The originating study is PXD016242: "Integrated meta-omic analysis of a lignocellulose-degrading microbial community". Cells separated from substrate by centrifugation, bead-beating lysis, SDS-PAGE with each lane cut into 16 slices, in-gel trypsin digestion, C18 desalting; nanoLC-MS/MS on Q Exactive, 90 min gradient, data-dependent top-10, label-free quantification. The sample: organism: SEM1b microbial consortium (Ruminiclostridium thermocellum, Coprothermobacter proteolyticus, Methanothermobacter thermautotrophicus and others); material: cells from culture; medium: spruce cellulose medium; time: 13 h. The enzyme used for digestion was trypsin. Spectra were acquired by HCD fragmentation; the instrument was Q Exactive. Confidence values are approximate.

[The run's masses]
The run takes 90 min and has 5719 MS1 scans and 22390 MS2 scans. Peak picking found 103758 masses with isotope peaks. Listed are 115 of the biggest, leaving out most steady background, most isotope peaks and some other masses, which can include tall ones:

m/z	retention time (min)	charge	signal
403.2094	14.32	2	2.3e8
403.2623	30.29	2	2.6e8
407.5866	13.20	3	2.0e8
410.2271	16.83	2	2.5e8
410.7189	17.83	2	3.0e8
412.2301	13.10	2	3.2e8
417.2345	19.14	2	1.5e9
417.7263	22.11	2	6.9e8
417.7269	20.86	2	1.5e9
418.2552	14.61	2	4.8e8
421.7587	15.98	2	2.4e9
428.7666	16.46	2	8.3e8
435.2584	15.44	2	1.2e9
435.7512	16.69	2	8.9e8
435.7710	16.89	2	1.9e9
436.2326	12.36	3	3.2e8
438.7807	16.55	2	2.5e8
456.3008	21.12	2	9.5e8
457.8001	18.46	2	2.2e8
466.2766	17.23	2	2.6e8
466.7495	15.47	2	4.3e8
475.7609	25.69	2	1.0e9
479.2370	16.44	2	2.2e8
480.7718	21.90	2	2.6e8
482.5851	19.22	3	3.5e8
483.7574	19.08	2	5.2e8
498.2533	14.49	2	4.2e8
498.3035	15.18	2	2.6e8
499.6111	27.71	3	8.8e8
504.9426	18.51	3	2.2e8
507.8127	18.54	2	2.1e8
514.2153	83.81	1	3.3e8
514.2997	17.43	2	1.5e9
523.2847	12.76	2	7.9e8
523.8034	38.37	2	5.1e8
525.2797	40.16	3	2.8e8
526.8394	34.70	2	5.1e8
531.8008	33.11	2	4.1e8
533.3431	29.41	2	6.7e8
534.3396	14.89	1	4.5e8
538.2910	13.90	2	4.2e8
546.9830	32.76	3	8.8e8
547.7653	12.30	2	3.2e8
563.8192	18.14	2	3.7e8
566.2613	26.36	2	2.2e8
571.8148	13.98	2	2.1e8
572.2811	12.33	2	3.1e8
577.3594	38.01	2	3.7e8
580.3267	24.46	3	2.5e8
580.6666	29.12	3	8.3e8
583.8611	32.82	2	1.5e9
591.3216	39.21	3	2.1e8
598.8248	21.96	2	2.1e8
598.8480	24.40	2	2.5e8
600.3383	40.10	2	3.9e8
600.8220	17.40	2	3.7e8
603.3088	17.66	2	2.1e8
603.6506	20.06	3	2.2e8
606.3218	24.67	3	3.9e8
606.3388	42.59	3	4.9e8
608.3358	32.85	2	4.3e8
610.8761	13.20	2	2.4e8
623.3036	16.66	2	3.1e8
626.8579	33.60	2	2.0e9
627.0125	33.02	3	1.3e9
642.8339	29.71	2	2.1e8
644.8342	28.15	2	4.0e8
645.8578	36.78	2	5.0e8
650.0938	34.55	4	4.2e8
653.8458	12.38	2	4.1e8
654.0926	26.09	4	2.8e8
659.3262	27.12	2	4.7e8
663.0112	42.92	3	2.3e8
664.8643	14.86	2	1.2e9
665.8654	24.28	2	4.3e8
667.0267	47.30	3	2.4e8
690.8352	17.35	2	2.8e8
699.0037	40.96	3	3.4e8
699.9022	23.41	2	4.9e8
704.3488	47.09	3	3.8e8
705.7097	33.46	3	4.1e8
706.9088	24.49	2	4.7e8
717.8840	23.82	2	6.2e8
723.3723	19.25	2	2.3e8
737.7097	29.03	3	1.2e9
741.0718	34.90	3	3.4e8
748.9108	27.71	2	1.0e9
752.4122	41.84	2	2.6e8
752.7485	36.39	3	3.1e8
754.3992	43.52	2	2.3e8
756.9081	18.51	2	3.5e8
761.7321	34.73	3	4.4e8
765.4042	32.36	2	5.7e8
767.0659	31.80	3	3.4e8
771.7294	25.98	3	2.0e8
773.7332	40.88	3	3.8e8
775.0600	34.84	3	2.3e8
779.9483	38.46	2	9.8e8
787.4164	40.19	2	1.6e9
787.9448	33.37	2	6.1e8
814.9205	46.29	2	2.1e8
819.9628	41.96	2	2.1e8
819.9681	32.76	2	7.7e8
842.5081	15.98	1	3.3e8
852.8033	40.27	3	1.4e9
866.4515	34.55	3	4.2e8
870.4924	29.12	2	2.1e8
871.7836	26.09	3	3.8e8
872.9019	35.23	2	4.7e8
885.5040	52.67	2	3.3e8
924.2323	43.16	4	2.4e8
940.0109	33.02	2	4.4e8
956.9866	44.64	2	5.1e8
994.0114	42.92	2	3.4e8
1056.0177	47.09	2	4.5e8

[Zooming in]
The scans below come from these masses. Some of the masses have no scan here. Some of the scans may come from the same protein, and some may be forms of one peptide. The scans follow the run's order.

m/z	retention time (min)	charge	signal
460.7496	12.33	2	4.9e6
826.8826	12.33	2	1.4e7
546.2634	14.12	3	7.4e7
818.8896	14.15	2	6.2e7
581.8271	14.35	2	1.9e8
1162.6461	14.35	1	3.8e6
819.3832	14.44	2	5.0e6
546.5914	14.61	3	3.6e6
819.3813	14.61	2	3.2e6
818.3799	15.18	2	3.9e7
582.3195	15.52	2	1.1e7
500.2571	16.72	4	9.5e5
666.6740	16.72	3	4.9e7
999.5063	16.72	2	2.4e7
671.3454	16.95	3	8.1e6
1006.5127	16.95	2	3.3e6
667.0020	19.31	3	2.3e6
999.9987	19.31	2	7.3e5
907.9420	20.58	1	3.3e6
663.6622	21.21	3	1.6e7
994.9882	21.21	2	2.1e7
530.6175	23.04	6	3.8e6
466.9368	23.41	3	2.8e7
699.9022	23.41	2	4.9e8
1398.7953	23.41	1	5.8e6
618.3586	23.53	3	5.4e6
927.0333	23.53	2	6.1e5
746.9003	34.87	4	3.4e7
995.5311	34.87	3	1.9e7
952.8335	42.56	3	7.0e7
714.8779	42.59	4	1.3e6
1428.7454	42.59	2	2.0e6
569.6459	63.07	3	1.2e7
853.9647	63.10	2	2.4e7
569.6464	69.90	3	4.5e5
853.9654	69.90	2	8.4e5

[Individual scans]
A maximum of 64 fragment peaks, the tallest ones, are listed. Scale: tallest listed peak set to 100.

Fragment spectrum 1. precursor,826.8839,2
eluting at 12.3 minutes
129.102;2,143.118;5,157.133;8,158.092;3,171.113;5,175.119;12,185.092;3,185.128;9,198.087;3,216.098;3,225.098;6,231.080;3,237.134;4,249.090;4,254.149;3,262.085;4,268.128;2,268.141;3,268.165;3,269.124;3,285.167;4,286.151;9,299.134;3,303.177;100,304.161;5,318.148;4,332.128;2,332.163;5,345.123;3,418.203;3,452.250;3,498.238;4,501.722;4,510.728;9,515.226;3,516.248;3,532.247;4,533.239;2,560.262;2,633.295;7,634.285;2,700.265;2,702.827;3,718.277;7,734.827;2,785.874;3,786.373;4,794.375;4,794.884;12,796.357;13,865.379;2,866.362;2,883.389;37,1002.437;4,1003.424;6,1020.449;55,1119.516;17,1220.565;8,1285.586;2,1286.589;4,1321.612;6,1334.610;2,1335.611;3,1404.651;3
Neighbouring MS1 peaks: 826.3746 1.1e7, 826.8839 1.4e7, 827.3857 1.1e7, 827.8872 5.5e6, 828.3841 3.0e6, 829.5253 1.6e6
What each peak is:
157.13 a(2)
158.09 y(1)-17
175.12 y(1)
185.13 b(2)
198.09 internal TN-18
216.10 internal TN
225.10 internal HS
231.08 internal M(ox)T-18
237.13 internal VH
249.09 internal M(ox)T
268.17 b(3)-64
285.17 y(2)-18
286.15 y(2)-17
303.18 y(2)
332.16 b(3)
418.20 y(3)
501.72 y(8)-18^2
510.73 y(8)^2
515.23 y(4)-17
516.25 b(5)-18
532.25 y(4)
560.26 y(9)^2
633.30 y(5)
702.83 y(12)-64^2
734.83 y(12)^2
794.88 p-64^2
796.36 y(6)
865.38 y(7)-18
866.36 y(7)-17
883.39 y(7)
1002.44 y(8)-18
1003.42 y(8)-17
1020.45 y(8)
1119.52 y(9)
1220.57 y(10)
1321.61 y(11)
1404.65 y(12)-64
Peptide call: ALM(ox)TTVHSYTNDQR (probable)
Protein: Glyceraldehyde-3-phosphate dehydrogenase (gap, B5Y8H9, Coprothermobacter proteolyticus)

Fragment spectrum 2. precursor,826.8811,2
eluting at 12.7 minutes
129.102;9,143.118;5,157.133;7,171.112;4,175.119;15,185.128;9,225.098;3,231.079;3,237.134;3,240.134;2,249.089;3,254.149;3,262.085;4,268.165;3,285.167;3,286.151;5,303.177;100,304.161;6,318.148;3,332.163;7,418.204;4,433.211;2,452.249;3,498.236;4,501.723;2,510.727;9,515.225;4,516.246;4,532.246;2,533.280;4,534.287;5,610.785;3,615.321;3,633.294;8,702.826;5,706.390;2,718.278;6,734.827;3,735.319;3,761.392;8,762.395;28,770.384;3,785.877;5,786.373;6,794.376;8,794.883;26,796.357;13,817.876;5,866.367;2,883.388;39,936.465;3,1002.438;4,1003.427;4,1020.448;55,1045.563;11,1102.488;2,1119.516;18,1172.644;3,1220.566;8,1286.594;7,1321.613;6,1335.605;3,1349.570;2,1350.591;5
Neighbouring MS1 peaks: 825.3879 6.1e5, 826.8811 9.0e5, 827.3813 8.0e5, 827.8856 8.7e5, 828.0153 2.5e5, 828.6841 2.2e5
The same precursor as scan 1 and at about the same time. Recurring here: scan 1's y(6), y(7), y(8), y(8)^2, y(9), y(10), y(11) and y(12)^2.
What each peak is:
157.13 a(2)
175.12 y(1)
185.13 b(2)
225.10 internal HS
231.08 internal M(ox)T-18
237.13 internal VH
249.09 internal M(ox)T
268.17 b(3)-64
285.17 y(2)-18
286.15 y(2)-17
303.18 y(2)
332.16 b(3)
418.20 y(3)
433.21 b(4)
501.72 y(8)-18^2
510.73 y(8)^2
515.23 y(4)-17
516.25 b(5)-18
532.25 y(4)
610.79 y(10)^2
615.32 b(6)-18
633.29 y(5)
702.83 y(12)-64^2
706.39 b(7)-64
734.83 y(12)^2
770.38 b(7)
794.88 p-64^2
796.36 y(6)
817.88 p-18^2
866.37 y(7)-17
883.39 y(7)
1002.44 y(8)-18
1003.43 y(8)-17
1020.45 y(8)
1102.49 y(9)-17
1119.52 y(9)
1220.57 y(10)
1286.59 b(12)-64
1321.61 y(11)
1350.59 b(12)
Peptide call: ALM(ox)TTVHSYTNDQR (probable)
Protein: Glyceraldehyde-3-phosphate dehydrogenase (gap, B5Y8H9, Coprothermobacter proteolyticus)

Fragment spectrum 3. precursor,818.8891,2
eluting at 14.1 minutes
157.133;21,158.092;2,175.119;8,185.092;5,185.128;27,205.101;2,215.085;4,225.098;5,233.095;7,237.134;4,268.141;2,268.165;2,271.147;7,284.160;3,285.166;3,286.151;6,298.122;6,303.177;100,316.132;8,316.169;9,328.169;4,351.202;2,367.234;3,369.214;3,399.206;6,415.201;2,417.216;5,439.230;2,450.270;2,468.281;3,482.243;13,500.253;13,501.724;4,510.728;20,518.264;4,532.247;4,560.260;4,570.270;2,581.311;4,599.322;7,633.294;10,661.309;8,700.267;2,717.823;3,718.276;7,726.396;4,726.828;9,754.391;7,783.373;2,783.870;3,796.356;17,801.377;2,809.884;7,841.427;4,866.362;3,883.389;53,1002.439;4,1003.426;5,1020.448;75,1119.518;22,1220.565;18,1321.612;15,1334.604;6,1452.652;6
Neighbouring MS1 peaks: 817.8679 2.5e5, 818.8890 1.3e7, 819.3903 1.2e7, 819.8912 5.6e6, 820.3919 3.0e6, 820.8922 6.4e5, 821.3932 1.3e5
Relative to scan 2, this peptide measures about 15.98 Da lighter. The peaks in common include scan 2's y(5), y(6), y(7), y(8), y(8)^2, y(9), y(10) and y(11). Shifted by that mass, divided by the ion's charge: that scan's b(4) to 417.22, b(7) to 754.39, b(12) to 1334.60, y(12)^2 to 726.83.
What each peak is:
157.13 a(2)
158.09 y(1)-17
175.12 y(1)
185.13 b(2)
205.10 internal MT-28
215.09 internal MT-18
225.10 internal HS
233.10 internal MT
237.13 internal VH
285.17 y(2)-18
286.15 y(2)-17
303.18 y(2)
316.17 b(3)
399.21 b(4)-18
417.22 b(4)
439.23 internal TTVH
500.25 b(5)-18
501.72 y(8)-18^2
510.73 y(8)^2
518.26 b(5)
532.25 y(4)
560.26 y(9)^2
599.32 b(6)-18
633.29 y(5)
661.31 y(11)^2
717.82 y(12)-18^2
726.40 a(7)
726.83 y(12)^2
754.39 b(7)
783.37 y(13)^2
783.87 y(13)^2 isotope
796.36 y(6)
809.88 p-18^2
841.43 b(8)
866.36 y(7)-17
883.39 y(7)
1002.44 y(8)-18
1003.43 y(8)-17
1020.45 y(8)
1119.52 y(9)
1220.57 y(10)
1321.61 y(11)
1334.60 b(12)
1452.65 y(12)
Peptide call: ALMTTVHSYTNDQR (confident)
Protein: Glyceraldehyde-3-phosphate dehydrogenase (gap, B5Y8H9, Coprothermobacter proteolyticus)

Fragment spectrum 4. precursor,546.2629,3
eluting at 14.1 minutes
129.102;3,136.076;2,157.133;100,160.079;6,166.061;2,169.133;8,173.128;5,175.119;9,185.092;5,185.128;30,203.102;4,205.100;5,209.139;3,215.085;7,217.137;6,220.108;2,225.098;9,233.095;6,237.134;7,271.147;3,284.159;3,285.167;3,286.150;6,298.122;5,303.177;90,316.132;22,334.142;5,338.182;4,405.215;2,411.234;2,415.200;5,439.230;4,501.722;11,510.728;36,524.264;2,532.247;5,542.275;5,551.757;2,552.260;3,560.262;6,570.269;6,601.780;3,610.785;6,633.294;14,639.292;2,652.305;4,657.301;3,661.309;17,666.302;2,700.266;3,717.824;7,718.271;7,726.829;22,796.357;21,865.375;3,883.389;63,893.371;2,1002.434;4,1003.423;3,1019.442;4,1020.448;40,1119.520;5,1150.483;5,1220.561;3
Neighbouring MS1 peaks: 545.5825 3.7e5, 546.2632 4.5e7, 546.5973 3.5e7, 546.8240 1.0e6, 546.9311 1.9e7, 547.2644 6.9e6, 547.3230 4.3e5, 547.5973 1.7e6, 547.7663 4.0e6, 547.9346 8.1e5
The same neutral mass as scan 3, in a different charge state and at about the same time. The peaks in common include scan 3's y(7), y(8), y(8)^2, y(9), y(9)^2, y(10), y(11)^2 and y(12)^2.
What each peak is:
136.08 imm Y
157.13 a(2)
175.12 y(1)
185.09 internal TT-18
185.13 b(2)
203.10 internal TT
205.10 internal MT-28
209.14 internal VH-28
215.09 internal MT-18
225.10 internal HS
233.10 internal MT
237.13 internal VH
285.17 y(2)-18
286.15 y(2)-17
303.18 y(2)
316.13 internal MTT-18
334.14 internal MTT
338.18 internal TVH
439.23 internal TTVH
501.72 y(8)-18^2
510.73 y(8)^2
532.25 y(4)
560.26 y(9)^2
601.78 b(11)-17^2
610.79 y(10)^2
633.29 y(5)
652.31 y(11)-18^2
661.31 y(11)^2
717.82 y(12)-18^2
726.83 y(12)^2
796.36 y(6)
865.38 y(7)-18
883.39 y(7)
1002.43 y(8)-18
1003.42 y(8)-17
1020.45 y(8)
1119.52 y(9)
1220.56 y(10)
Peptide call: ALMTTVHSYTNDQR (confident)
Protein: Glyceraldehyde-3-phosphate dehydrogenase (gap, B5Y8H9, Coprothermobacter proteolyticus)

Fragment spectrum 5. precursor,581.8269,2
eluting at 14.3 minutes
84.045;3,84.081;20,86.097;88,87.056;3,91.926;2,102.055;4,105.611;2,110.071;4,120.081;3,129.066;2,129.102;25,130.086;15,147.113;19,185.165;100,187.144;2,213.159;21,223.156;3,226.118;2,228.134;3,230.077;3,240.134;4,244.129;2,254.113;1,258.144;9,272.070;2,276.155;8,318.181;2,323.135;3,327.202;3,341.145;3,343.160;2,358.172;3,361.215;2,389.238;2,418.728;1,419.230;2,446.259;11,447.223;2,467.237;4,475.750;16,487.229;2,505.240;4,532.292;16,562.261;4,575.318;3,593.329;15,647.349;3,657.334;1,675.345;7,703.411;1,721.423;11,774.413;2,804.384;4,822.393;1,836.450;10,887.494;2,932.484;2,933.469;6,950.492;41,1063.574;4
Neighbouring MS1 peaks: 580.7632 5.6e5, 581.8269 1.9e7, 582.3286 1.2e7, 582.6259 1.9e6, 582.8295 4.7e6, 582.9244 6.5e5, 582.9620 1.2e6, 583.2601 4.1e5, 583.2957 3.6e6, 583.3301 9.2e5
What each peak is:
84.05 imm E-18
84.08 imm K-17
86.10 imm L/I
87.06 imm N
102.06 imm E
120.08 imm F
129.10 y(1)-18
130.09 y(1)-17
147.11 y(1)
185.17 a(2)
213.16 b(2)
228.13 internal IN
230.08 internal ND
244.13 internal DK
258.14 y(2)-18
276.16 y(2)
318.18 internal FGI
327.20 b(3)
343.16 internal IND
358.17 internal NDK
361.22 y(6)^2
389.24 y(3)
418.73 y(7)^2
446.26 y(4)
447.22 internal FGIE
467.24 y(8)-17^2
475.75 y(8)^2
505.24 internal NDKF
532.29 y(9)^2
575.32 y(5)-18
593.33 y(5)
703.41 y(6)-18
721.42 y(6)
774.41 b(7)
836.45 y(7)
887.49 b(8)
932.48 y(8)-18
933.47 y(8)-17
950.49 y(8)
1063.57 y(9)
Peptide call: VINDKFGIEK (confident)
Protein: Glyceraldehyde-3-phosphate dehydrogenase (gap, B5Y8H9, Coprothermobacter proteolyticus)

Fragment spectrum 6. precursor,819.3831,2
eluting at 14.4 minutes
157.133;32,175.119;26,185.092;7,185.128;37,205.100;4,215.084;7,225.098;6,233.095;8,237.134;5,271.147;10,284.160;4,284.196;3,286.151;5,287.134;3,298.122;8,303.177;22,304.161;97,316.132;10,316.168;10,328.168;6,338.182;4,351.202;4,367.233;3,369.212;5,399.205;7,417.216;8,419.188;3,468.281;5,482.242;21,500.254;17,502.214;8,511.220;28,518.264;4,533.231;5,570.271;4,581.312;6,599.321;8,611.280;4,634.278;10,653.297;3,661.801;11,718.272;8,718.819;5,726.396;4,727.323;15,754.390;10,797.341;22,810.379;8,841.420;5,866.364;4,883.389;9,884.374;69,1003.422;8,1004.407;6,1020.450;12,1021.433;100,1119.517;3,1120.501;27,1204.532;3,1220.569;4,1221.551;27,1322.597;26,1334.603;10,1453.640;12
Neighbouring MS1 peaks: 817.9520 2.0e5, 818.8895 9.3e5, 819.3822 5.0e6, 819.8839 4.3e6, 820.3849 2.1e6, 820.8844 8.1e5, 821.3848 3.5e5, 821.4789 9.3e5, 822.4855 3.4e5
Relative to scan 4, the neutral mass is about 0.98 Da heavier. The peaks in common include scan 4's b(2) and y(1). Moved by the same mass: scan 4's y(2) to 304.16, y(4) to 533.23, y(5) to 634.28, y(6) to 797.34, y(7) to 884.37.
What each peak is:
157.13 a(2)
175.12 y(1)
185.13 b(2)
205.10 internal MT-28
215.08 internal MT-18
225.10 internal HS
233.10 internal MT
237.13 internal VH
286.15 y(2)-18
287.13 y(2)-17
304.16 y(2)
316.17 b(3)
338.18 internal TVH
399.21 b(4)-18
417.22 b(4)
419.19 y(3)
500.25 b(5)-18
502.21 y(8)-18^2
511.22 y(8)^2
518.26 b(5)
533.23 y(4)
599.32 b(6)-18
611.28 y(10)^2
634.28 y(5)
661.80 y(11)^2
726.40 a(7)
727.32 y(12)^2
754.39 b(7)
797.34 y(6)
810.38 p-18^2
841.42 b(8)
866.36 y(7)-18
884.37 y(7)
1003.42 y(8)-18
1004.41 y(8)-17
1021.43 y(8)
1120.50 y(9)
1204.53 y(10)-17
1221.55 y(10)
1322.60 y(11)
1334.60 b(12)
1453.64 y(12)
Peptide call: ALMTTVHSYTNDQ(deam)R (confident)
Protein: Glyceraldehyde-3-phosphate dehydrogenase (gap, B5Y8H9, Coprothermobacter proteolyticus)

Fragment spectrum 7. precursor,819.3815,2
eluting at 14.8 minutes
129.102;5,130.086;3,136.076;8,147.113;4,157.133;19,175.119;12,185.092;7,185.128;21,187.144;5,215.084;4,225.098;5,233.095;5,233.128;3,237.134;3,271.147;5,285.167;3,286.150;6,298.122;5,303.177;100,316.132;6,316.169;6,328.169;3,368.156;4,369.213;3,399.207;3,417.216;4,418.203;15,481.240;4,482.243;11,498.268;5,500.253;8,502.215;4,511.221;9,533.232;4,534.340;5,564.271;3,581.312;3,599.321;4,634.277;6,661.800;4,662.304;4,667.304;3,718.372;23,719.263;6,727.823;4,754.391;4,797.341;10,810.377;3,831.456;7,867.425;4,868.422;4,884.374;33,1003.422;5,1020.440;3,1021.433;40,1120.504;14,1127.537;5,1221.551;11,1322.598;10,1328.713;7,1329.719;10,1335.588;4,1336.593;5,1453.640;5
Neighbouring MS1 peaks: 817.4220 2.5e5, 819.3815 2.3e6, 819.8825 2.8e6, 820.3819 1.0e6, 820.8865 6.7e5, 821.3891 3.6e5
The same precursor as scan 6 and at about the same time. A modification may sit on another residue here, which would move the fragments between the two sites. The peaks in common include scan 6's y(7), y(8), y(8)^2, y(9), y(10), y(11), y(11)^2 and y(12).
What each peak is:
136.08 imm Y
157.13 a(2)
175.12 y(1)
185.13 b(2)
215.08 internal MT-18
225.10 internal HS
233.10 internal MT
237.13 internal VH
285.17 y(2)-18
286.15 y(2)-17
303.18 y(2)
316.17 b(3)
399.21 b(4)-18
417.22 b(4)
418.20 y(3)
500.25 b(5)-18
502.22 y(8)-18^2
511.22 y(8)^2
533.23 y(4)
599.32 b(6)-18
634.28 y(5)
661.80 y(11)^2
662.30 y(11)^2 isotope
754.39 b(7)
797.34 y(6)
810.38 p-18^2
884.37 y(7)
1003.42 y(8)-18
1021.43 y(8)
1120.50 y(9)
1221.55 y(10)
1322.60 y(11)
1335.59 b(12)
1336.59 b(12) isotope
1453.64 y(12)
Peptide call: ALMTTVHSYTN(deam)DQR (confident)
Protein: Glyceraldehyde-3-phosphate dehydrogenase (gap, B5Y8H9, Coprothermobacter proteolyticus)

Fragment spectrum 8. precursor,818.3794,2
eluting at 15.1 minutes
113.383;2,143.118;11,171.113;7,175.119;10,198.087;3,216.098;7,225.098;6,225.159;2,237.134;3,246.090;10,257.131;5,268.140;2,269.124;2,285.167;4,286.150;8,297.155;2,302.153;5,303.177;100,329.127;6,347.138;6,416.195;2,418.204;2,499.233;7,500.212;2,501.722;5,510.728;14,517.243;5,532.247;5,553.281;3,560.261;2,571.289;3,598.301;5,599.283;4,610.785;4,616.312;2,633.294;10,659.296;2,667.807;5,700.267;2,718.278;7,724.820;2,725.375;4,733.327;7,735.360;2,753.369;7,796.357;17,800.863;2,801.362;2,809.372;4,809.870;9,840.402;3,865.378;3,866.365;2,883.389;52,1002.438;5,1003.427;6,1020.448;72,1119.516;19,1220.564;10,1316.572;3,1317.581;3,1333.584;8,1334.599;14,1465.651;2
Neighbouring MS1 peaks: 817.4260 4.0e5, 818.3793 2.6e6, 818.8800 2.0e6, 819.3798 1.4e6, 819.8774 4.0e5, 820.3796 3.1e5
What each peak is: none
Peptide call: unknown

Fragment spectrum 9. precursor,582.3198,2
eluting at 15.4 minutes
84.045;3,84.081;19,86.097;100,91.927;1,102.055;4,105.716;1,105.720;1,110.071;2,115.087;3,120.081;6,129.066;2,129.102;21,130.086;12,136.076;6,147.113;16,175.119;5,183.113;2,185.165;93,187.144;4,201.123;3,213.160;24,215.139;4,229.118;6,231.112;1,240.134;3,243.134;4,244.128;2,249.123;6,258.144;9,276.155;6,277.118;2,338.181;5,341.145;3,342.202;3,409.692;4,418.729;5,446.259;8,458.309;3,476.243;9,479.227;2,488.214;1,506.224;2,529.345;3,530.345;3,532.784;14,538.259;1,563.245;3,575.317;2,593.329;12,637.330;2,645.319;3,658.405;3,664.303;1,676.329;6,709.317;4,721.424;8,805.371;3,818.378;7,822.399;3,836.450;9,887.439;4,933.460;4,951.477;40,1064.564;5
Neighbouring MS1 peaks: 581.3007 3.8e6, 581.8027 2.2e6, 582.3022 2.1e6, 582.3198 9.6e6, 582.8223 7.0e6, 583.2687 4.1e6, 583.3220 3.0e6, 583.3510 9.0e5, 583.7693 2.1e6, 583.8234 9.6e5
Compared with scan 5, this peptide measures about 0.99 Da heavier. Recurring here: scan 5's b(2), y(1), y(2), y(4), y(5), y(6), y(7) and y(7)^2. Shifted by that mass, divided by the ion's charge: that scan's y(8) to 951.48, y(8)^2 to 476.24, y(9) to 1064.56, y(9)^2 to 532.78.
What each peak is:
84.05 imm E-18
84.08 imm K-17
86.10 imm L/I
102.06 imm E
120.08 imm F
129.10 y(1)-18
130.09 y(1)-17
147.11 y(1)
185.17 a(2)
201.12 internal IN(deam)-28
213.16 b(2)
215.14 internal IE-28
229.12 internal IN(deam)
243.13 internal IE
244.13 internal DK
258.14 y(2)-18
276.16 y(2)
418.73 y(7)^2
446.26 y(4)
476.24 y(8)^2
506.22 internal N(deam)DKF
532.78 y(9)^2
575.32 y(5)-18
593.33 y(5)
721.42 y(6)
836.45 y(7)
933.46 y(8)-18
951.48 y(8)
1064.56 y(9)
Peptide call: VIN(deam)DKFGIEK (confident)
Protein: Glyceraldehyde-3-phosphate dehydrogenase (gap, B5Y8H9, Coprothermobacter proteolyticus)

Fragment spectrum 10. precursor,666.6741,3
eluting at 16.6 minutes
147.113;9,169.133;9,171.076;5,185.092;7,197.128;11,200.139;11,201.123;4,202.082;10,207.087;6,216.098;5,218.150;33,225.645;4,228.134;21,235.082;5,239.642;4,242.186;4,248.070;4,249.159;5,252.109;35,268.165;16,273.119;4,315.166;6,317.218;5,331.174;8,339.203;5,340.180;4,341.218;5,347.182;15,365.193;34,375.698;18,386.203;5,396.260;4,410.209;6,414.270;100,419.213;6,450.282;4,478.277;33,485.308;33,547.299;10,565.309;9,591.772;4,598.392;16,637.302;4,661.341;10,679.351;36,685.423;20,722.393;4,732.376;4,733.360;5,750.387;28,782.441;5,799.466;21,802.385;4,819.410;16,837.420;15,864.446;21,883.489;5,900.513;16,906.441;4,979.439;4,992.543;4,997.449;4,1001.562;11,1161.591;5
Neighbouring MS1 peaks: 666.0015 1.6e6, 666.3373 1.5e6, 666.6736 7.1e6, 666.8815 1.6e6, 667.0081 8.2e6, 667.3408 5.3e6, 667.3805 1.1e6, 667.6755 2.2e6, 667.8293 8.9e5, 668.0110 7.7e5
What each peak is:
147.11 y(1)
169.13 internal PV-28
197.13 internal PV
200.14 y(2)-18
201.12 y(2)-17
202.08 internal SN
216.10 internal TN
218.15 y(2)
228.13 internal NI
235.08 b(2)-17
239.64 b(4)^2
248.07 internal SC(cam)
252.11 b(2)
268.17 internal APV
273.12 internal SNA
315.17 internal ISN
317.22 y(3)
331.17 b(6)-18^2
339.20 internal APVA
340.18 b(6)^2
341.22 internal NII
347.18 b(3)-18
365.19 b(3)
375.70 b(7)^2
386.20 internal ISNA
396.26 y(4)-18
410.21 b(8)-18^2
414.27 y(4)
419.21 b(8)^2
450.28 a(4)
478.28 b(4)
485.31 y(5)
547.30 b(5)-18
565.31 b(5)
598.39 y(6)
661.34 b(6)-18
679.35 b(6)
685.42 y(7)
722.39 a(7)
732.38 b(7)-18
733.36 b(7)-17
750.39 b(7)
782.44 y(8)-17
799.47 y(8)
819.41 b(8)-18
837.42 b(8)
883.49 y(9)-17
900.51 y(9)
979.44 b(9)-18
997.45 b(9)
1001.56 y(10)
1161.59 y(11)
Peptide call: HNIISNASC(cam)TTNSLAPVAK (confident)
Protein: Glyceraldehyde-3-phosphate dehydrogenase (gap, B5Y8H9, Coprothermobacter proteolyticus)

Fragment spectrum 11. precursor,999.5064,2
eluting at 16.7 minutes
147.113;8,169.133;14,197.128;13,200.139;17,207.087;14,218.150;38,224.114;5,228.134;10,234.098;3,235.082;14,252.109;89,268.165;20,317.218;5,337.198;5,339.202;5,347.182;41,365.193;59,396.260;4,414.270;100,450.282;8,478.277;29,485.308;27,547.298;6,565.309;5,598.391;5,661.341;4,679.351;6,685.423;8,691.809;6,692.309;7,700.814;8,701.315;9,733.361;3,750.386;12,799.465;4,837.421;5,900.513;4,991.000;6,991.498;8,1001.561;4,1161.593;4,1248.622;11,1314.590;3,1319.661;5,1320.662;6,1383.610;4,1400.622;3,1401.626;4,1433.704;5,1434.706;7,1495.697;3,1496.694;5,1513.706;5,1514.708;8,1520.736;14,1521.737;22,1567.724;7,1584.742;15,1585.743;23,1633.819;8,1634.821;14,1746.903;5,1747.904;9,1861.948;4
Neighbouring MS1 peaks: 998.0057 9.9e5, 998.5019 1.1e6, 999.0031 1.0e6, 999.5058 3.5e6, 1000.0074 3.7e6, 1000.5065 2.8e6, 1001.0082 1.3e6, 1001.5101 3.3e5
The same neutral mass as scan 10, in a different charge state and at about the same time. The peaks in common include that scan's y(4), y(5), y(6), y(7), y(8), y(9), y(10) and y(11).
What each peak is:
147.11 y(1)
169.13 internal PV-28
197.13 internal PV
200.14 y(2)-18
218.15 y(2)
224.11 a(2)
228.13 internal NI
234.10 b(2)-18
235.08 b(2)-17
252.11 b(2)
268.17 internal APV
317.22 y(3)
337.20 a(3)
339.20 internal APVA
347.18 b(3)-18
365.19 b(3)
396.26 y(4)-18
414.27 y(4)
450.28 a(4)
478.28 b(4)
485.31 y(5)
547.30 b(5)-18
565.31 b(5)
598.39 y(6)
661.34 b(6)-18
679.35 b(6)
685.42 y(7)
691.81 b(13)-18^2
692.31 b(13)-18^2 isotope
700.81 b(13)^2
701.32 b(13)^2 isotope
733.36 b(7)-17
750.39 b(7)
799.47 y(8)
837.42 b(8)
900.51 y(9)
991.00 p-17^2
991.50 p-17^2 isotope
1001.56 y(10)
1161.59 y(11)
1248.62 y(12)
1319.66 y(13)
1320.66 y(13) isotope
1400.62 b(13)
1401.63 b(13) isotope
1433.70 y(14)
1434.71 y(14) isotope
1495.70 b(14)-18
1496.69 b(14)-18 isotope
1513.71 b(14)
1514.71 b(14) isotope
1520.74 y(15)
1521.74 y(15) isotope
1567.72 b(15)-17
1584.74 b(15)
1585.74 b(15) isotope
1633.82 y(16)
1634.82 y(16) isotope
1746.90 y(17)
1747.90 y(17) isotope
Peptide call: HNIISNASC(cam)TTNSLAPVAK (confident)
Protein: Glyceraldehyde-3-phosphate dehydrogenase (gap, B5Y8H9, Coprothermobacter proteolyticus)

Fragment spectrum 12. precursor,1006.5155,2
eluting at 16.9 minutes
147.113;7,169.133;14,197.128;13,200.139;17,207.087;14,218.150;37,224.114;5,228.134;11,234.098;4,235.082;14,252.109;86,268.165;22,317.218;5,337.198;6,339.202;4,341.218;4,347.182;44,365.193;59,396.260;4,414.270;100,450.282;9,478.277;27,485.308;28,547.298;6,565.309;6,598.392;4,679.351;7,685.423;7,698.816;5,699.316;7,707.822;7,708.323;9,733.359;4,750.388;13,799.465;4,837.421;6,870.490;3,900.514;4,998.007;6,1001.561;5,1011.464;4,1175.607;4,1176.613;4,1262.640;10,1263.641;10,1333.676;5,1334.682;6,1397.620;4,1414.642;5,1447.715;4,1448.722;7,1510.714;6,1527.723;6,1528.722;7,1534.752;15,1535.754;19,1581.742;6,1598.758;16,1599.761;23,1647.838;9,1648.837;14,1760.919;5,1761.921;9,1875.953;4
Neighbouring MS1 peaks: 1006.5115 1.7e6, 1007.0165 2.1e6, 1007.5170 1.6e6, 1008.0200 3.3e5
Compared with scan 10, this peptide measures about 14.02 Da heavier. Shared peaks include that scan's y(3), y(4), y(5), y(6), y(7), y(8), y(9) and y(10). Moved by the same mass: that scan's b(9) to 1011.46, y(11) to 1175.61.
What each peak is:
147.11 y(1)
169.13 internal PV-28
197.13 internal PV
200.14 y(2)-18
218.15 y(2)
224.11 a(2)
228.13 internal NI
234.10 b(2)-18
235.08 b(2)-17
252.11 b(2)
268.17 internal APV
317.22 y(3)
337.20 a(3)
339.20 internal APVA
341.22 internal NII
347.18 b(3)-18
365.19 b(3)
396.26 y(4)-18
414.27 y(4)
450.28 a(4)
478.28 b(4)
485.31 y(5)
547.30 b(5)-18
565.31 b(5)
598.39 y(6)
679.35 b(6)
685.42 y(7)
698.82 b(13)-18^2
699.32 b(13)-18^2 isotope
707.82 b(13)^2
708.32 b(13)^2 isotope
733.36 b(7)-17
750.39 b(7)
799.47 y(8)
837.42 b(8)
900.51 y(9)
998.01 p-17^2
1001.56 y(10)
1011.46 b(9)
1175.61 y(11)
1176.61 y(11) isotope
1262.64 y(12)
1263.64 y(12) isotope
1333.68 y(13)
1334.68 y(13) isotope
1397.62 b(13)-17
1414.64 b(13)
1447.72 y(14)
1448.72 y(14) isotope
1527.72 b(14)
1528.72 b(14) isotope
1534.75 y(15)
1535.75 y(15) isotope
1581.74 b(15)-17
1598.76 b(15)
1599.76 b(15) isotope
1647.84 y(16)
1648.84 y(16) isotope
1760.92 y(17)
1761.92 y(17) isotope
Peptide call: HNIISNASC(pam)TTNSLAPVAK (probable)
Protein: Glyceraldehyde-3-phosphate dehydrogenase (gap, B5Y8H9, Coprothermobacter proteolyticus)

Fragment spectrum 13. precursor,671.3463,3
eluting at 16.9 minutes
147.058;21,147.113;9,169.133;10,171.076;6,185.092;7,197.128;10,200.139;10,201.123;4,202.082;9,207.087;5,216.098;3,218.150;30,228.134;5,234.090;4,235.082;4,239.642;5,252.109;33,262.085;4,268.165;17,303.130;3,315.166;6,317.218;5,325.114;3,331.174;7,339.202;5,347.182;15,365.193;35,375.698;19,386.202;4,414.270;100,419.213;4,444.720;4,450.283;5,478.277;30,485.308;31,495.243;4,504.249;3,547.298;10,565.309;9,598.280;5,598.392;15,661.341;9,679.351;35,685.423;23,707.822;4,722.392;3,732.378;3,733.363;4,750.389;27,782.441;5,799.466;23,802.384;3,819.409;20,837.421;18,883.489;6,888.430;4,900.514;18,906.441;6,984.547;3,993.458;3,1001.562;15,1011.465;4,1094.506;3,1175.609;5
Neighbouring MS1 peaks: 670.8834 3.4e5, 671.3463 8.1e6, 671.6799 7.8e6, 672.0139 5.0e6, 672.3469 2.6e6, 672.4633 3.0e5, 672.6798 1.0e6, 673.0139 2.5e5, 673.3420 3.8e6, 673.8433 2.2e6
Same neutral mass as scan 12, at another charge and at about the same time. Shared peaks include that scan's y(4), y(5), y(6), y(7), y(8), y(9), y(10) and y(11).
What each peak is:
147.11 y(1)
169.13 internal PV-28
197.13 internal PV
200.14 y(2)-18
201.12 y(2)-17
202.08 internal SN
216.10 internal TN
218.15 y(2)
228.13 internal NI
234.09 internal SC(pam)-28
235.08 b(2)-17
239.64 b(4)^2
252.11 b(2)
262.09 internal SC(pam)
268.17 internal APV
303.13 internal TNS
315.17 internal ISN
317.22 y(3)
331.17 b(6)-18^2
339.20 internal APVA
347.18 b(3)-18
365.19 b(3)
375.70 b(7)^2
386.20 internal ISNA
414.27 y(4)
419.21 b(8)^2
450.28 a(4)
478.28 b(4)
485.31 y(5)
547.30 b(5)-18
565.31 b(5)
598.28 b(11)-18^2
598.39 y(6)
661.34 b(6)-18
679.35 b(6)
685.42 y(7)
707.82 b(13)^2
722.39 a(7)
732.38 b(7)-18
733.36 b(7)-17
750.39 b(7)
782.44 y(8)-17
799.47 y(8)
819.41 b(8)-18
837.42 b(8)
883.49 y(9)-17
900.51 y(9)
993.46 b(9)-18
1001.56 y(10)
1011.47 b(9)
1094.51 b(10)-18
1175.61 y(11)
Peptide call: HNIISNASC(pam)TTNSLAPVAK (probable)
Protein: Glyceraldehyde-3-phosphate dehydrogenase (gap, B5Y8H9, Coprothermobacter proteolyticus)

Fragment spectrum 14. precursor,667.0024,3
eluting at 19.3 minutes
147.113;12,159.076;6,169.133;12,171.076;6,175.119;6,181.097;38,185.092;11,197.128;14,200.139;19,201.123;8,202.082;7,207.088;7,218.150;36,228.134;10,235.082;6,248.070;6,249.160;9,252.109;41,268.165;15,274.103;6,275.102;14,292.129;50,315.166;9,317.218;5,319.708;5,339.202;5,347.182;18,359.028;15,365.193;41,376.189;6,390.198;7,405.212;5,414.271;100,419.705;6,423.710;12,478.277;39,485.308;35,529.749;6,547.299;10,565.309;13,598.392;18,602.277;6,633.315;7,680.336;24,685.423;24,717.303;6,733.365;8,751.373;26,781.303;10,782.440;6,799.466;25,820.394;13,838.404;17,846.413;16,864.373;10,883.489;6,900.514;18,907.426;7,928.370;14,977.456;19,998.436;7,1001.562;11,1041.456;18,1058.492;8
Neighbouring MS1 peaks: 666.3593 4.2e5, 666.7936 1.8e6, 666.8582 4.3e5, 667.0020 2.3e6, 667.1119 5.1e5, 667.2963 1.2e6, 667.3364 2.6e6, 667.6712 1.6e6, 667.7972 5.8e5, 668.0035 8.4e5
Compared with scan 10, this peptide measures about 0.98 Da heavier. Shared peaks include that scan's y(3), y(4), y(5), y(6), y(7), y(8), y(9) and y(10). Shifted by that mass, divided by the ion's charge: scan 10's b(6) to 680.34, b(7) to 751.37, b(7)^2 to 376.19, b(8) to 838.40, b(8)^2 to 419.71.
What each peak is:
147.11 y(1)
159.08 internal AS
169.13 internal PV-28
197.13 internal PV
200.14 y(2)-18
201.12 y(2)-17
202.08 internal NS
218.15 y(2)
228.13 internal NI
235.08 b(2)-17
248.07 internal SC(cam)
252.11 b(2)
268.17 internal APV
274.10 internal SN(deam)A
315.17 internal NSL
317.22 y(3)
339.20 internal APVA
347.18 b(3)-18
365.19 b(3)
376.19 b(7)^2
414.27 y(4)
419.71 b(8)^2
478.28 b(4)
485.31 y(5)
547.30 b(5)-18
565.31 b(5)
598.39 y(6)
680.34 b(6)
685.42 y(7)
733.37 b(7)-18
751.37 b(7)
782.44 y(8)-17
799.47 y(8)
820.39 b(8)-18
838.40 b(8)
883.49 y(9)-17
900.51 y(9)
998.44 b(9)
1001.56 y(10)
Peptide call: HNIISN(deam)ASC(cam)TTNSLAPVAK (confident)
Protein: Glyceraldehyde-3-phosphate dehydrogenase (gap, B5Y8H9, Coprothermobacter proteolyticus)

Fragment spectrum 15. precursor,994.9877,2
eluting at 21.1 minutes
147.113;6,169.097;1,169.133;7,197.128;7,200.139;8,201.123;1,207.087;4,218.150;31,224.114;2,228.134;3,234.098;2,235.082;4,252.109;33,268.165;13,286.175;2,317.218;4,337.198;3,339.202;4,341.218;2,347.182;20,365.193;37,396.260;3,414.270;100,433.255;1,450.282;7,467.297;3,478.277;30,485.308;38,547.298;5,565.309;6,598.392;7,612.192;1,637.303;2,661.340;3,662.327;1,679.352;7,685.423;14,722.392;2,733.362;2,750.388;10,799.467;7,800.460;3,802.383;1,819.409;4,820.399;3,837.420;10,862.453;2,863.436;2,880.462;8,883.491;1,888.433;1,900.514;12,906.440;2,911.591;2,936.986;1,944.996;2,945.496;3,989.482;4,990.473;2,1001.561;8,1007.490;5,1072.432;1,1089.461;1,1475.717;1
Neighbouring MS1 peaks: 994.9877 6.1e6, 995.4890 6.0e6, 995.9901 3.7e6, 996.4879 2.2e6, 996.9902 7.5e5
Against scan 11, this peptide measures about 9.04 Da lighter. Recurring here: that scan's y(3), y(4), y(5), y(6), y(7), y(8), y(9) and y(10).
What each peak is:
147.11 y(1)
169.10 internal AP
169.13 internal PV-28
197.13 internal PV
200.14 y(2)-18
201.12 y(2)-17
218.15 y(2)
224.11 a(2)
228.13 internal NI
234.10 b(2)-18
235.08 b(2)-17
252.11 b(2)
268.17 internal APV
317.22 y(3)
337.20 a(3)
339.20 internal APVA
341.22 internal NII
347.18 b(3)-18
365.19 b(3)
396.26 y(4)-18
414.27 y(4)
450.28 a(4)
478.28 b(4)
485.31 y(5)
547.30 b(5)-18
565.31 b(5)
598.39 y(6)
661.34 b(6)-18
662.33 b(6)-17
679.35 b(6)
685.42 y(7)
722.39 a(7)
733.36 b(7)-17
750.39 b(7)
799.47 y(8)
819.41 b(8)-18
820.40 b(8)-17
837.42 b(8)
883.49 y(9)-17
900.51 y(9)
1001.56 y(10)
1072.43 b(10)-17
1089.46 b(10)
Peptide call: HNIISNASC(triox)TTNSLAPVAK (probable)
Protein: Glyceraldehyde-3-phosphate dehydrogenase (gap, B5Y8H9, Coprothermobacter proteolyticus)

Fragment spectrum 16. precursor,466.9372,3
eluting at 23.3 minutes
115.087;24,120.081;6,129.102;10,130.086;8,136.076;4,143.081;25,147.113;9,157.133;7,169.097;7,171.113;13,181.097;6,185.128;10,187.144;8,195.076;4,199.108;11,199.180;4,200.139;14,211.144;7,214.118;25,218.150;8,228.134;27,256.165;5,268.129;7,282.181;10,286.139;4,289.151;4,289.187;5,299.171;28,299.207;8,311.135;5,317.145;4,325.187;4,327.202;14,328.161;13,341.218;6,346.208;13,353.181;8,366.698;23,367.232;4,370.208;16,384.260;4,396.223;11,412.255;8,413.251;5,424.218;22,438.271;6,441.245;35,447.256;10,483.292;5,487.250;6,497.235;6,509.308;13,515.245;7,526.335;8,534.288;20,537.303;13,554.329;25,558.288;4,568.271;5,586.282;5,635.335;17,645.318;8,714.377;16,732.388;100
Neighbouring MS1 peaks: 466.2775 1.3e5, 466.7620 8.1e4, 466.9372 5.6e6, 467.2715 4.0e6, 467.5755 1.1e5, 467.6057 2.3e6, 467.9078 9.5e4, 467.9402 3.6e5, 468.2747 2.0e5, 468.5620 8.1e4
What each peak is:
115.09 a(2)
129.10 y(1)-18
130.09 y(1)-17
143.08 b(2)
147.11 y(1)
157.13 internal AL-28
171.11 internal PT-28
181.10 internal PT-18
185.13 internal AL
199.11 internal PT
200.14 y(2)-18
211.14 internal IP
214.12 b(3)
218.15 y(2)
228.13 internal LN
256.17 internal AAL
268.13 internal PTS-18
286.14 internal PTS
289.19 y(3)
299.17 internal ALN
299.21 a(4)
317.15 internal STGA
327.20 b(4)
341.22 internal LNI
346.21 y(4)
366.70 y(8)^2
370.21 internal AALN
412.26 internal ALNI
413.25 a(5)
424.22 b(5)-17
438.27 internal NIIP
441.25 b(5)
447.26 y(5)
515.25 internal PTSTGA
526.34 a(6)
534.29 y(6)
537.30 b(6)-17
554.33 b(6)
635.34 y(7)
714.38 y(8)-18
732.39 y(8)
Peptide call: AAALNIIPTSTGAAK (confident)
Protein: Glyceraldehyde-3-phosphate dehydrogenase (gap, B5Y8H9, Coprothermobacter proteolyticus)

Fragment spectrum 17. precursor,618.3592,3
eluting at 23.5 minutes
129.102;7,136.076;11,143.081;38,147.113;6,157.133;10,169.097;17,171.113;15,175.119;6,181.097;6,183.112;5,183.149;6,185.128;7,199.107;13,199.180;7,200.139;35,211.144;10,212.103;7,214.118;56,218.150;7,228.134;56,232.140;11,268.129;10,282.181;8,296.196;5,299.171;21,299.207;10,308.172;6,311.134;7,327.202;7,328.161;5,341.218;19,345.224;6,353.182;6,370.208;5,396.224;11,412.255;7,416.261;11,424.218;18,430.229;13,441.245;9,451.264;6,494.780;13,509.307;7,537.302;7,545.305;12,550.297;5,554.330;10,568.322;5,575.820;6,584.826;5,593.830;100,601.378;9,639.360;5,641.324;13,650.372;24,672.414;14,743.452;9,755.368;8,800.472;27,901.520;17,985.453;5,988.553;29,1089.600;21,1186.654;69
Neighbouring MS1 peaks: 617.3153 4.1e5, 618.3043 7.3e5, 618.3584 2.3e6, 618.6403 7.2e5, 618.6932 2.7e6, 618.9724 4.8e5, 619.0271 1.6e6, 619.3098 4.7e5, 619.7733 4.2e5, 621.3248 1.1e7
Compared with scan 16, this peptide measures about 454.27 Da heavier. Recurring here: that scan's b(2), b(3), b(4), b(5) and b(6). Moved by the same mass: scan 16's y(1) to 601.38 (y(5) here), y(2) to 672.41 (y(6) here), y(3) to 743.45 (y(7) here), y(4) to 800.47 (y(8) here), y(5) to 901.52 (y(9) here).
What each peak is:
143.08 b(2)
157.13 internal AL-28
171.11 internal IG
175.12 y(1)
181.10 internal PT-18
183.15 internal IP-28
185.13 internal AL
199.11 internal PT
200.14 internal LN-28
211.14 internal IP
214.12 b(3)
228.13 internal LN
232.14 y(2)
299.17 internal ALN
299.21 a(4)
327.20 b(4)
341.22 internal LNI
345.22 y(3)
370.21 internal AALN
412.26 internal ALNI
416.26 y(4)
424.22 b(5)-17
441.25 b(5)
451.26 y(9)^2
494.78 y(10)^2
537.30 b(6)-17
545.31 y(11)^2
554.33 b(6)
584.83 y(12)-18^2
593.83 y(12)^2
601.38 y(5)
650.37 y(13)^2
672.41 y(6)
743.45 y(7)
800.47 y(8)
901.52 y(9)
988.55 y(10)
1089.60 y(11)
1186.65 y(12)
Peptide call: AAALNIIPTSTGAAK(cam)AIGR (probable)
Protein: Glyceraldehyde-3-phosphate dehydrogenase (gap, B5Y8H9, Coprothermobacter proteolyticus)

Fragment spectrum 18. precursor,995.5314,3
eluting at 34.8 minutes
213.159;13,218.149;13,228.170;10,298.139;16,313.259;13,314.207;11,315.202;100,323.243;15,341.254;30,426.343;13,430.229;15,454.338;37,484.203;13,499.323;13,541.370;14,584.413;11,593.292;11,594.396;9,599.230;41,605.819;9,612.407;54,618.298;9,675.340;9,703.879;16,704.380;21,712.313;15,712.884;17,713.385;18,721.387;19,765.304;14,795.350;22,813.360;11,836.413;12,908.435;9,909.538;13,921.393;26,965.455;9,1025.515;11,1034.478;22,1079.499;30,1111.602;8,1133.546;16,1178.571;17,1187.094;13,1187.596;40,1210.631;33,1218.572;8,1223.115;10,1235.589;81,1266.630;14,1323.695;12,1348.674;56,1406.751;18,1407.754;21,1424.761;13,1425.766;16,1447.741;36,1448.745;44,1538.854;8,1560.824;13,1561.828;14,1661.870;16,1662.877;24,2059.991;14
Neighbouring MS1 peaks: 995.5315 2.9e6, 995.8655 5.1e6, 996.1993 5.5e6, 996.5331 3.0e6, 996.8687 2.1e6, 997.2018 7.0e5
What each peak is:
213.16 internal VI
218.15 y(2)
228.17 b(2)
298.14 internal PAE
313.26 a(3)
314.21 internal IIS
315.20 y(3)
323.24 b(3)-18
341.25 b(3)
426.34 a(4)
430.23 y(4)
454.34 b(4)
484.20 internal PAEGE
541.37 b(5)
584.41 a(6)
593.29 y(5)
594.40 b(6)-18
599.23 internal PAEGED
605.82 b(12)^2
612.41 b(6)
618.30 y(11)^2
703.88 b(14)-18^2
704.38 b(14)-18^2 isotope
712.88 b(14)^2
713.39 b(14)^2 isotope
721.39 y(6)
836.41 y(7)
909.54 b(9)
965.46 y(8)
1079.50 y(9)
1178.57 y(10)
1187.09 y(22)^2
1210.63 b(12)
1218.57 y(11)-17
1235.59 y(11)
1348.67 y(12)
1406.75 b(14)-18
1407.75 b(14)-18 isotope
1424.76 b(14)
1425.77 b(14) isotope
1447.74 y(13)
1448.75 y(13) isotope
1560.82 y(14)
1561.83 y(14) isotope
1661.87 y(15)
1662.88 y(15) isotope
Peptide call: KVIISAPAEGEDITIVLGVNEDKYDPAK (confident)
Protein: Glyceraldehyde-3-phosphate dehydrogenase (gap, B5Y8H9, Coprothermobacter proteolyticus)

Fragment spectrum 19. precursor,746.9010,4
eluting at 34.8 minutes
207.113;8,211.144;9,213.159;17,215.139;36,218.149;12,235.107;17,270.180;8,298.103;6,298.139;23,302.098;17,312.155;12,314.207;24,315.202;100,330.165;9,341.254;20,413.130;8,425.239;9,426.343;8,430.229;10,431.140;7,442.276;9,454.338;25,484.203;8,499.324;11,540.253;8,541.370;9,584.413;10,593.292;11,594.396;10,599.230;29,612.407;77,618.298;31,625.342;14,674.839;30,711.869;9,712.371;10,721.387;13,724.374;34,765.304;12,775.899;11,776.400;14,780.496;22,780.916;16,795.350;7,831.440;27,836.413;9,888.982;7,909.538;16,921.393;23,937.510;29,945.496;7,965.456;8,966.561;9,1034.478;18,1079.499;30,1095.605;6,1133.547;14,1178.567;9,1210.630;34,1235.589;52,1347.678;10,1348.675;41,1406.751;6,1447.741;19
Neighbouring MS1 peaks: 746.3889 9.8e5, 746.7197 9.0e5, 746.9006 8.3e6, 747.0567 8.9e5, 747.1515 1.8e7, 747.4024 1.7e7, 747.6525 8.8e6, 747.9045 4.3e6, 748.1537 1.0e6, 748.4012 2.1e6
The same neutral mass as scan 18, at another charge and at about the same time. Shared peaks include scan 18's y(7), y(8), y(9), y(10), y(11), y(11)^2, y(12) and y(13).
What each peak is:
211.14 b(2)-17
213.16 internal VI
215.14 internal IT
218.15 y(2)
270.18 internal VLG
298.14 internal PAE
302.10 internal GED
312.16 internal DIT-18
314.21 internal IIS
315.20 y(3)
330.17 internal DIT
341.25 b(3)
426.34 a(4)
430.23 y(4)
431.14 internal EGED
454.34 b(4)
484.20 internal PAEGE
540.25 y(9)^2
541.37 b(5)
584.41 a(6)
593.29 y(5)
594.40 b(6)-18
599.23 internal PAEGED
612.41 b(6)
618.30 y(11)^2
674.84 y(12)^2
721.39 y(6)
724.37 y(13)^2
780.50 b(8)
780.92 y(14)^2
831.44 y(15)^2
836.41 y(7)
909.54 b(9)
945.50 y(17)^2
965.46 y(8)
966.56 b(10)
1079.50 y(9)
1095.61 b(11)
1178.57 y(10)
1210.63 b(12)
1235.59 y(11)
1348.68 y(12)
1406.75 b(14)-18
1447.74 y(13)
Peptide call: KVIISAPAEGEDITIVLGVNEDKYDPAK (confident)
Protein: Glyceraldehyde-3-phosphate dehydrogenase (gap, B5Y8H9, Coprothermobacter proteolyticus)

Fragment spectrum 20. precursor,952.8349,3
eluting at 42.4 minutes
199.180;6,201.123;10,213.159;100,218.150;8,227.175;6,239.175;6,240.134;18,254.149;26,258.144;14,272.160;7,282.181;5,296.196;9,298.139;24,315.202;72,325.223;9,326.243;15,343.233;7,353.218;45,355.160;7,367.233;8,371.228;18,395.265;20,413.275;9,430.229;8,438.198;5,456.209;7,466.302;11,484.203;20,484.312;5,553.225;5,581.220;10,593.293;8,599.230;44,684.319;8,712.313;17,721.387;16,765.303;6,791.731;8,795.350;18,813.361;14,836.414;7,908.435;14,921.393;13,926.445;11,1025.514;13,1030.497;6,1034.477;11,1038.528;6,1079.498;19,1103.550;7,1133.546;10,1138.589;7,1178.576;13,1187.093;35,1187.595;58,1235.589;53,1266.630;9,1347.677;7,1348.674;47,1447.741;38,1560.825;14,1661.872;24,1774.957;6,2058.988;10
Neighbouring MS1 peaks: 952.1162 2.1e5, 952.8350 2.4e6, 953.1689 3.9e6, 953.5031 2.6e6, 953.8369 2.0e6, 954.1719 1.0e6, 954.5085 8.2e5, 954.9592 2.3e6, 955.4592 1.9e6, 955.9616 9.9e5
Relative to scan 18, the neutral mass is about 128.09 Da lighter. Shared peaks include scan 18's y(9), y(10), y(11), y(12), y(13), y(14), y(15) and y(22)^2. Moved by the same mass: scan 18's b(3) to 213.16 (b(2) here), b(4) to 326.24 (b(3) here), b(5) to 413.28 (b(4) here), b(6) to 484.31 (b(5) here).
What each peak is:
199.18 internal II-28
201.12 y(2)-17
213.16 b(2)
218.15 y(2)
227.18 internal II
240.13 internal APA
254.15 internal ISA-18
272.16 internal ISA
298.14 internal PAE
315.20 y(3)
326.24 b(3)
355.16 internal PAEG
395.27 b(4)-18
413.28 b(4)
430.23 y(4)
466.30 b(5)-18
484.20 internal PAEGE
484.31 b(5)
593.29 y(5)
599.23 internal PAEGED
721.39 y(6)
836.41 y(7)
1038.53 y(19)^2
1079.50 y(9)
1178.58 y(10)
1187.09 y(22)^2
1187.60 y(22)^2 isotope
1235.59 y(11)
1348.67 y(12)
1447.74 y(13)
1560.83 y(14)
1661.87 y(15)
1774.96 y(16)
Peptide call: VIISAPAEGEDITIVLGVNEDKYDPAK (confident)
Protein: Glyceraldehyde-3-phosphate dehydrogenase (gap, B5Y8H9, Coprothermobacter proteolyticus)

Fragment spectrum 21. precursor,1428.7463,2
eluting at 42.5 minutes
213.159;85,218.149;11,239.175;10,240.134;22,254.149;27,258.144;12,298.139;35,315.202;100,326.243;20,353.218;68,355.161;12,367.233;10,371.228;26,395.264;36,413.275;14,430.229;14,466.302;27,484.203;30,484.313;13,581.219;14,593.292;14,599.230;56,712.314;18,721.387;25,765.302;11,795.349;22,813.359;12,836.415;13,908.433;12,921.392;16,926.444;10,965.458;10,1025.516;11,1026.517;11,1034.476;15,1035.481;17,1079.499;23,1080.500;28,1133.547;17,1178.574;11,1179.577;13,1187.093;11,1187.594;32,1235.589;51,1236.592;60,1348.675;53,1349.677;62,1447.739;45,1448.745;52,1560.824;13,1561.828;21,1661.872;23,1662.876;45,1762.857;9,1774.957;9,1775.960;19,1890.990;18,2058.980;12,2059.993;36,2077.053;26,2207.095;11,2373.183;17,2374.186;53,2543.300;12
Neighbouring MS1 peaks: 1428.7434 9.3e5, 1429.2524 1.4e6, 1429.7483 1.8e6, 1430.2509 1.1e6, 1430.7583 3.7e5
Same neutral mass as scan 20, at another charge and at about the same time. Recurring here: that scan's y(10), y(11), y(12), y(13), y(14), y(15), y(16) and y(22)^2.
What each peak is:
213.16 b(2)
218.15 y(2)
240.13 internal APA
298.14 internal PAE
315.20 y(3)
326.24 b(3)
355.16 internal PAEG
395.26 b(4)-18
413.28 b(4)
430.23 y(4)
466.30 b(5)-18
484.20 internal PAEGE
484.31 b(5)
593.29 y(5)
599.23 internal PAEGED
721.39 y(6)
836.42 y(7)
965.46 y(8)
1079.50 y(9)
1080.50 y(9) isotope
1178.57 y(10)
1179.58 y(10) isotope
1187.09 y(22)^2
1235.59 y(11)
1236.59 y(11) isotope
1348.68 y(12)
1349.68 y(12) isotope
1447.74 y(13)
1448.75 y(13) isotope
1560.82 y(14)
1561.83 y(14) isotope
1661.87 y(15)
1662.88 y(15) isotope
1774.96 y(16)
1775.96 y(16) isotope
2373.18 y(22)
Peptide call: VIISAPAEGEDITIVLGVNEDKYDPAK (confident)
Protein: Glyceraldehyde-3-phosphate dehydrogenase (gap, B5Y8H9, Coprothermobacter proteolyticus)

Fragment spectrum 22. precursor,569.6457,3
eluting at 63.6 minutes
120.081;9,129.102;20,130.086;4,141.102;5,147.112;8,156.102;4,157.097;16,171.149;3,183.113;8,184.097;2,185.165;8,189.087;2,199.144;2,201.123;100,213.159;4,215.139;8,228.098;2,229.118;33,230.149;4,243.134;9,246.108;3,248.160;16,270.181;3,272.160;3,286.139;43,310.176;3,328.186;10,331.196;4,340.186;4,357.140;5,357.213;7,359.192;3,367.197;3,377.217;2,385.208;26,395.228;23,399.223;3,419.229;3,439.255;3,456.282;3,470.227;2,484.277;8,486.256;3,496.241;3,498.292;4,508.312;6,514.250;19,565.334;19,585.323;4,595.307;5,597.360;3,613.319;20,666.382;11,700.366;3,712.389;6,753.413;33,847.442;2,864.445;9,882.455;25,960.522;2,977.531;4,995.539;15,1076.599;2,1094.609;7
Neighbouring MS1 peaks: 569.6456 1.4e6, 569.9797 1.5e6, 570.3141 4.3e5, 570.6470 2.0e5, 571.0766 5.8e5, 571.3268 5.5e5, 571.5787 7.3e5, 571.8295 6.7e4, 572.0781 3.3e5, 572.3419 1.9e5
What each peak is:
120.08 imm F
129.10 y(1)-18
130.09 y(1)-17
147.11 y(1)
157.10 internal GV
171.15 internal VV-28
185.17 internal VI-28
189.09 internal ST
199.14 internal VV
201.12 a(2)
213.16 internal VI
215.14 internal IE-28
228.10 internal STG-18
229.12 b(2)
230.15 y(2)-18
243.13 internal IE
246.11 internal STG
248.16 y(2)
270.18 internal LGV
272.16 internal TGL
286.14 b(3)
310.18 internal VEV-18
328.19 internal VEV
357.21 a(4)
359.19 internal STGL
367.20 b(4)-18
377.22 y(3)-18
385.21 b(4)
395.23 y(3)
399.22 internal LGVE
419.23 internal TGLF
486.26 a(5)
496.24 b(5)-18
508.31 y(4)
514.25 b(5)
565.33 y(5)
585.32 a(6)
595.31 b(6)-18
613.32 b(6)
666.38 y(6)
712.39 b(7)
753.41 y(7)
864.45 y(8)-18
882.46 y(8)
977.53 y(9)-18
995.54 y(9)
1076.60 y(10)-18
1094.61 y(10)
Peptide call: DLGVEVVIESTGLFTK (confident)
Protein: Glyceraldehyde-3-phosphate dehydrogenase (gap, B5Y8H9, Coprothermobacter proteolyticus)

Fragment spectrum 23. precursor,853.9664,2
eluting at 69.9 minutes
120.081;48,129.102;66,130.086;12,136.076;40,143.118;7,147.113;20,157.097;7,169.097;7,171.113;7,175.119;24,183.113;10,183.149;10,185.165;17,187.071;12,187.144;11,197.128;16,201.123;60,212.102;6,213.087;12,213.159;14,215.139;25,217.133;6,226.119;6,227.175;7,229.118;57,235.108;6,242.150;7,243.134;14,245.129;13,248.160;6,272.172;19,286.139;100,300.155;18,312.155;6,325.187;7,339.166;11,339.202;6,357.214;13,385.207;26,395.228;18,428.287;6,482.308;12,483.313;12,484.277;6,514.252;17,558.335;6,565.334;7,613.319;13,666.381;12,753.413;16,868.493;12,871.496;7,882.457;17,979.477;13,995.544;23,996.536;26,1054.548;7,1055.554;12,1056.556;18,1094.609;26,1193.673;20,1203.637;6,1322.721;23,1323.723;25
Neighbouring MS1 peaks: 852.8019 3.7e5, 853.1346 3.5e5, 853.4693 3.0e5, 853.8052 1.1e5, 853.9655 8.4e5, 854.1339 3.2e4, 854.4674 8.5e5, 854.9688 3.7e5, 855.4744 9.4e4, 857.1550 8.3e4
The same neutral mass as scan 22, at another charge, but 6 min later. The peaks in common include that scan's y(2), y(3), y(5), y(6), y(7), y(8), y(9) and y(10).
What each peak is:
120.08 imm F
129.10 y(1)-18
130.09 y(1)-17
143.12 internal LG-28
147.11 y(1)
157.10 internal GV
171.11 internal LG
185.17 internal VI-28
201.12 a(2)
213.16 internal VI
215.14 internal IE-28
229.12 b(2)
243.13 internal IE
248.16 y(2)
286.14 b(3)
357.21 a(4)
385.21 b(4)
395.23 y(3)
514.25 b(5)
565.33 y(5)
613.32 b(6)
666.38 y(6)
753.41 y(7)
882.46 y(8)
995.54 y(9)
1094.61 y(10)
1193.67 y(11)
1322.72 y(12)
1323.72 y(12) isotope
Peptide call: DLGVEVVIESTGLFTK (confident)
Protein: Glyceraldehyde-3-phosphate dehydrogenase (gap, B5Y8H9, Coprothermobacter proteolyticus)

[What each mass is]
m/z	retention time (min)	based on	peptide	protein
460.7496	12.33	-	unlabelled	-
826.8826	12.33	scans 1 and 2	ALM(ox)TTVHSYTNDQR	gap
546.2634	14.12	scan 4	ALMTTVHSYTNDQR	gap
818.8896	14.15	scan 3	ALMTTVHSYTNDQR	gap
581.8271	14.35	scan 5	VINDKFGIEK	gap
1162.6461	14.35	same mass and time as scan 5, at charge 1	VINDKFGIEK	gap
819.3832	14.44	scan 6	ALMTTVHSYTNDQ(deam)R	gap
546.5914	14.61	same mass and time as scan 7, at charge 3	ALMTTVHSYTN(deam)DQR	gap
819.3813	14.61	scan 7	ALMTTVHSYTN(deam)DQR	gap
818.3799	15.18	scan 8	unlabelled	-
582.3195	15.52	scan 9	VIN(deam)DKFGIEK	gap
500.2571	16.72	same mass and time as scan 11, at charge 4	HNIISNASC(cam)TTNSLAPVAK	gap
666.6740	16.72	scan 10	HNIISNASC(cam)TTNSLAPVAK	gap
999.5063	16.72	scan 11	HNIISNASC(cam)TTNSLAPVAK	gap
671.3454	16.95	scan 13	HNIISNASC(pam)TTNSLAPVAK	gap
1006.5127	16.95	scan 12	HNIISNASC(pam)TTNSLAPVAK	gap
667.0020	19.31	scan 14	HNIISN(deam)ASC(cam)TTNSLAPVAK	gap
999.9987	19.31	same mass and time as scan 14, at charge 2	HNIISN(deam)ASC(cam)TTNSLAPVAK	gap
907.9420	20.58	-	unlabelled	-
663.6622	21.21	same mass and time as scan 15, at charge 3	HNIISNASC(triox)TTNSLAPVAK	gap
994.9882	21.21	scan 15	HNIISNASC(triox)TTNSLAPVAK	gap
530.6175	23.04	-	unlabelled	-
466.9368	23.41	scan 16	AAALNIIPTSTGAAK	gap
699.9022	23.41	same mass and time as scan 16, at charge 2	AAALNIIPTSTGAAK	gap
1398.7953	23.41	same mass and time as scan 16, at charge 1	AAALNIIPTSTGAAK	gap
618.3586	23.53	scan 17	AAALNIIPTSTGAAK(cam)AIGR	gap
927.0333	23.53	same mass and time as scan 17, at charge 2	AAALNIIPTSTGAAK(cam)AIGR	gap
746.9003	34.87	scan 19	KVIISAPAEGEDITIVLGVNEDKYDPAK	gap
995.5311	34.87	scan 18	KVIISAPAEGEDITIVLGVNEDKYDPAK	gap
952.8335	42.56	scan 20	VIISAPAEGEDITIVLGVNEDKYDPAK	gap
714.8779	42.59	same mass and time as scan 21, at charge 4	VIISAPAEGEDITIVLGVNEDKYDPAK	gap
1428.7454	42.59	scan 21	VIISAPAEGEDITIVLGVNEDKYDPAK	gap
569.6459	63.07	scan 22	DLGVEVVIESTGLFTK	gap
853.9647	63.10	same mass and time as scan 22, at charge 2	DLGVEVVIESTGLFTK	gap
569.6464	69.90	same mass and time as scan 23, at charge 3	DLGVEVVIESTGLFTK	gap
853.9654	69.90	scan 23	DLGVEVVIESTGLFTK	gap

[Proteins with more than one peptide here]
- Scans 1, 2, 3, 4, 5, 6, 7, 9, 10, 11, 12, 13, 14, 15, 16, 17, 18, 19, 20, 21, 22 and 23: 8 peptides of Glyceraldehyde-3-phosphate dehydrogenase (gap, B5Y8H9, Coprothermobacter proteolyticus). These scans cover residues 87-102, 117-187 and 201-219 of its 336 residues.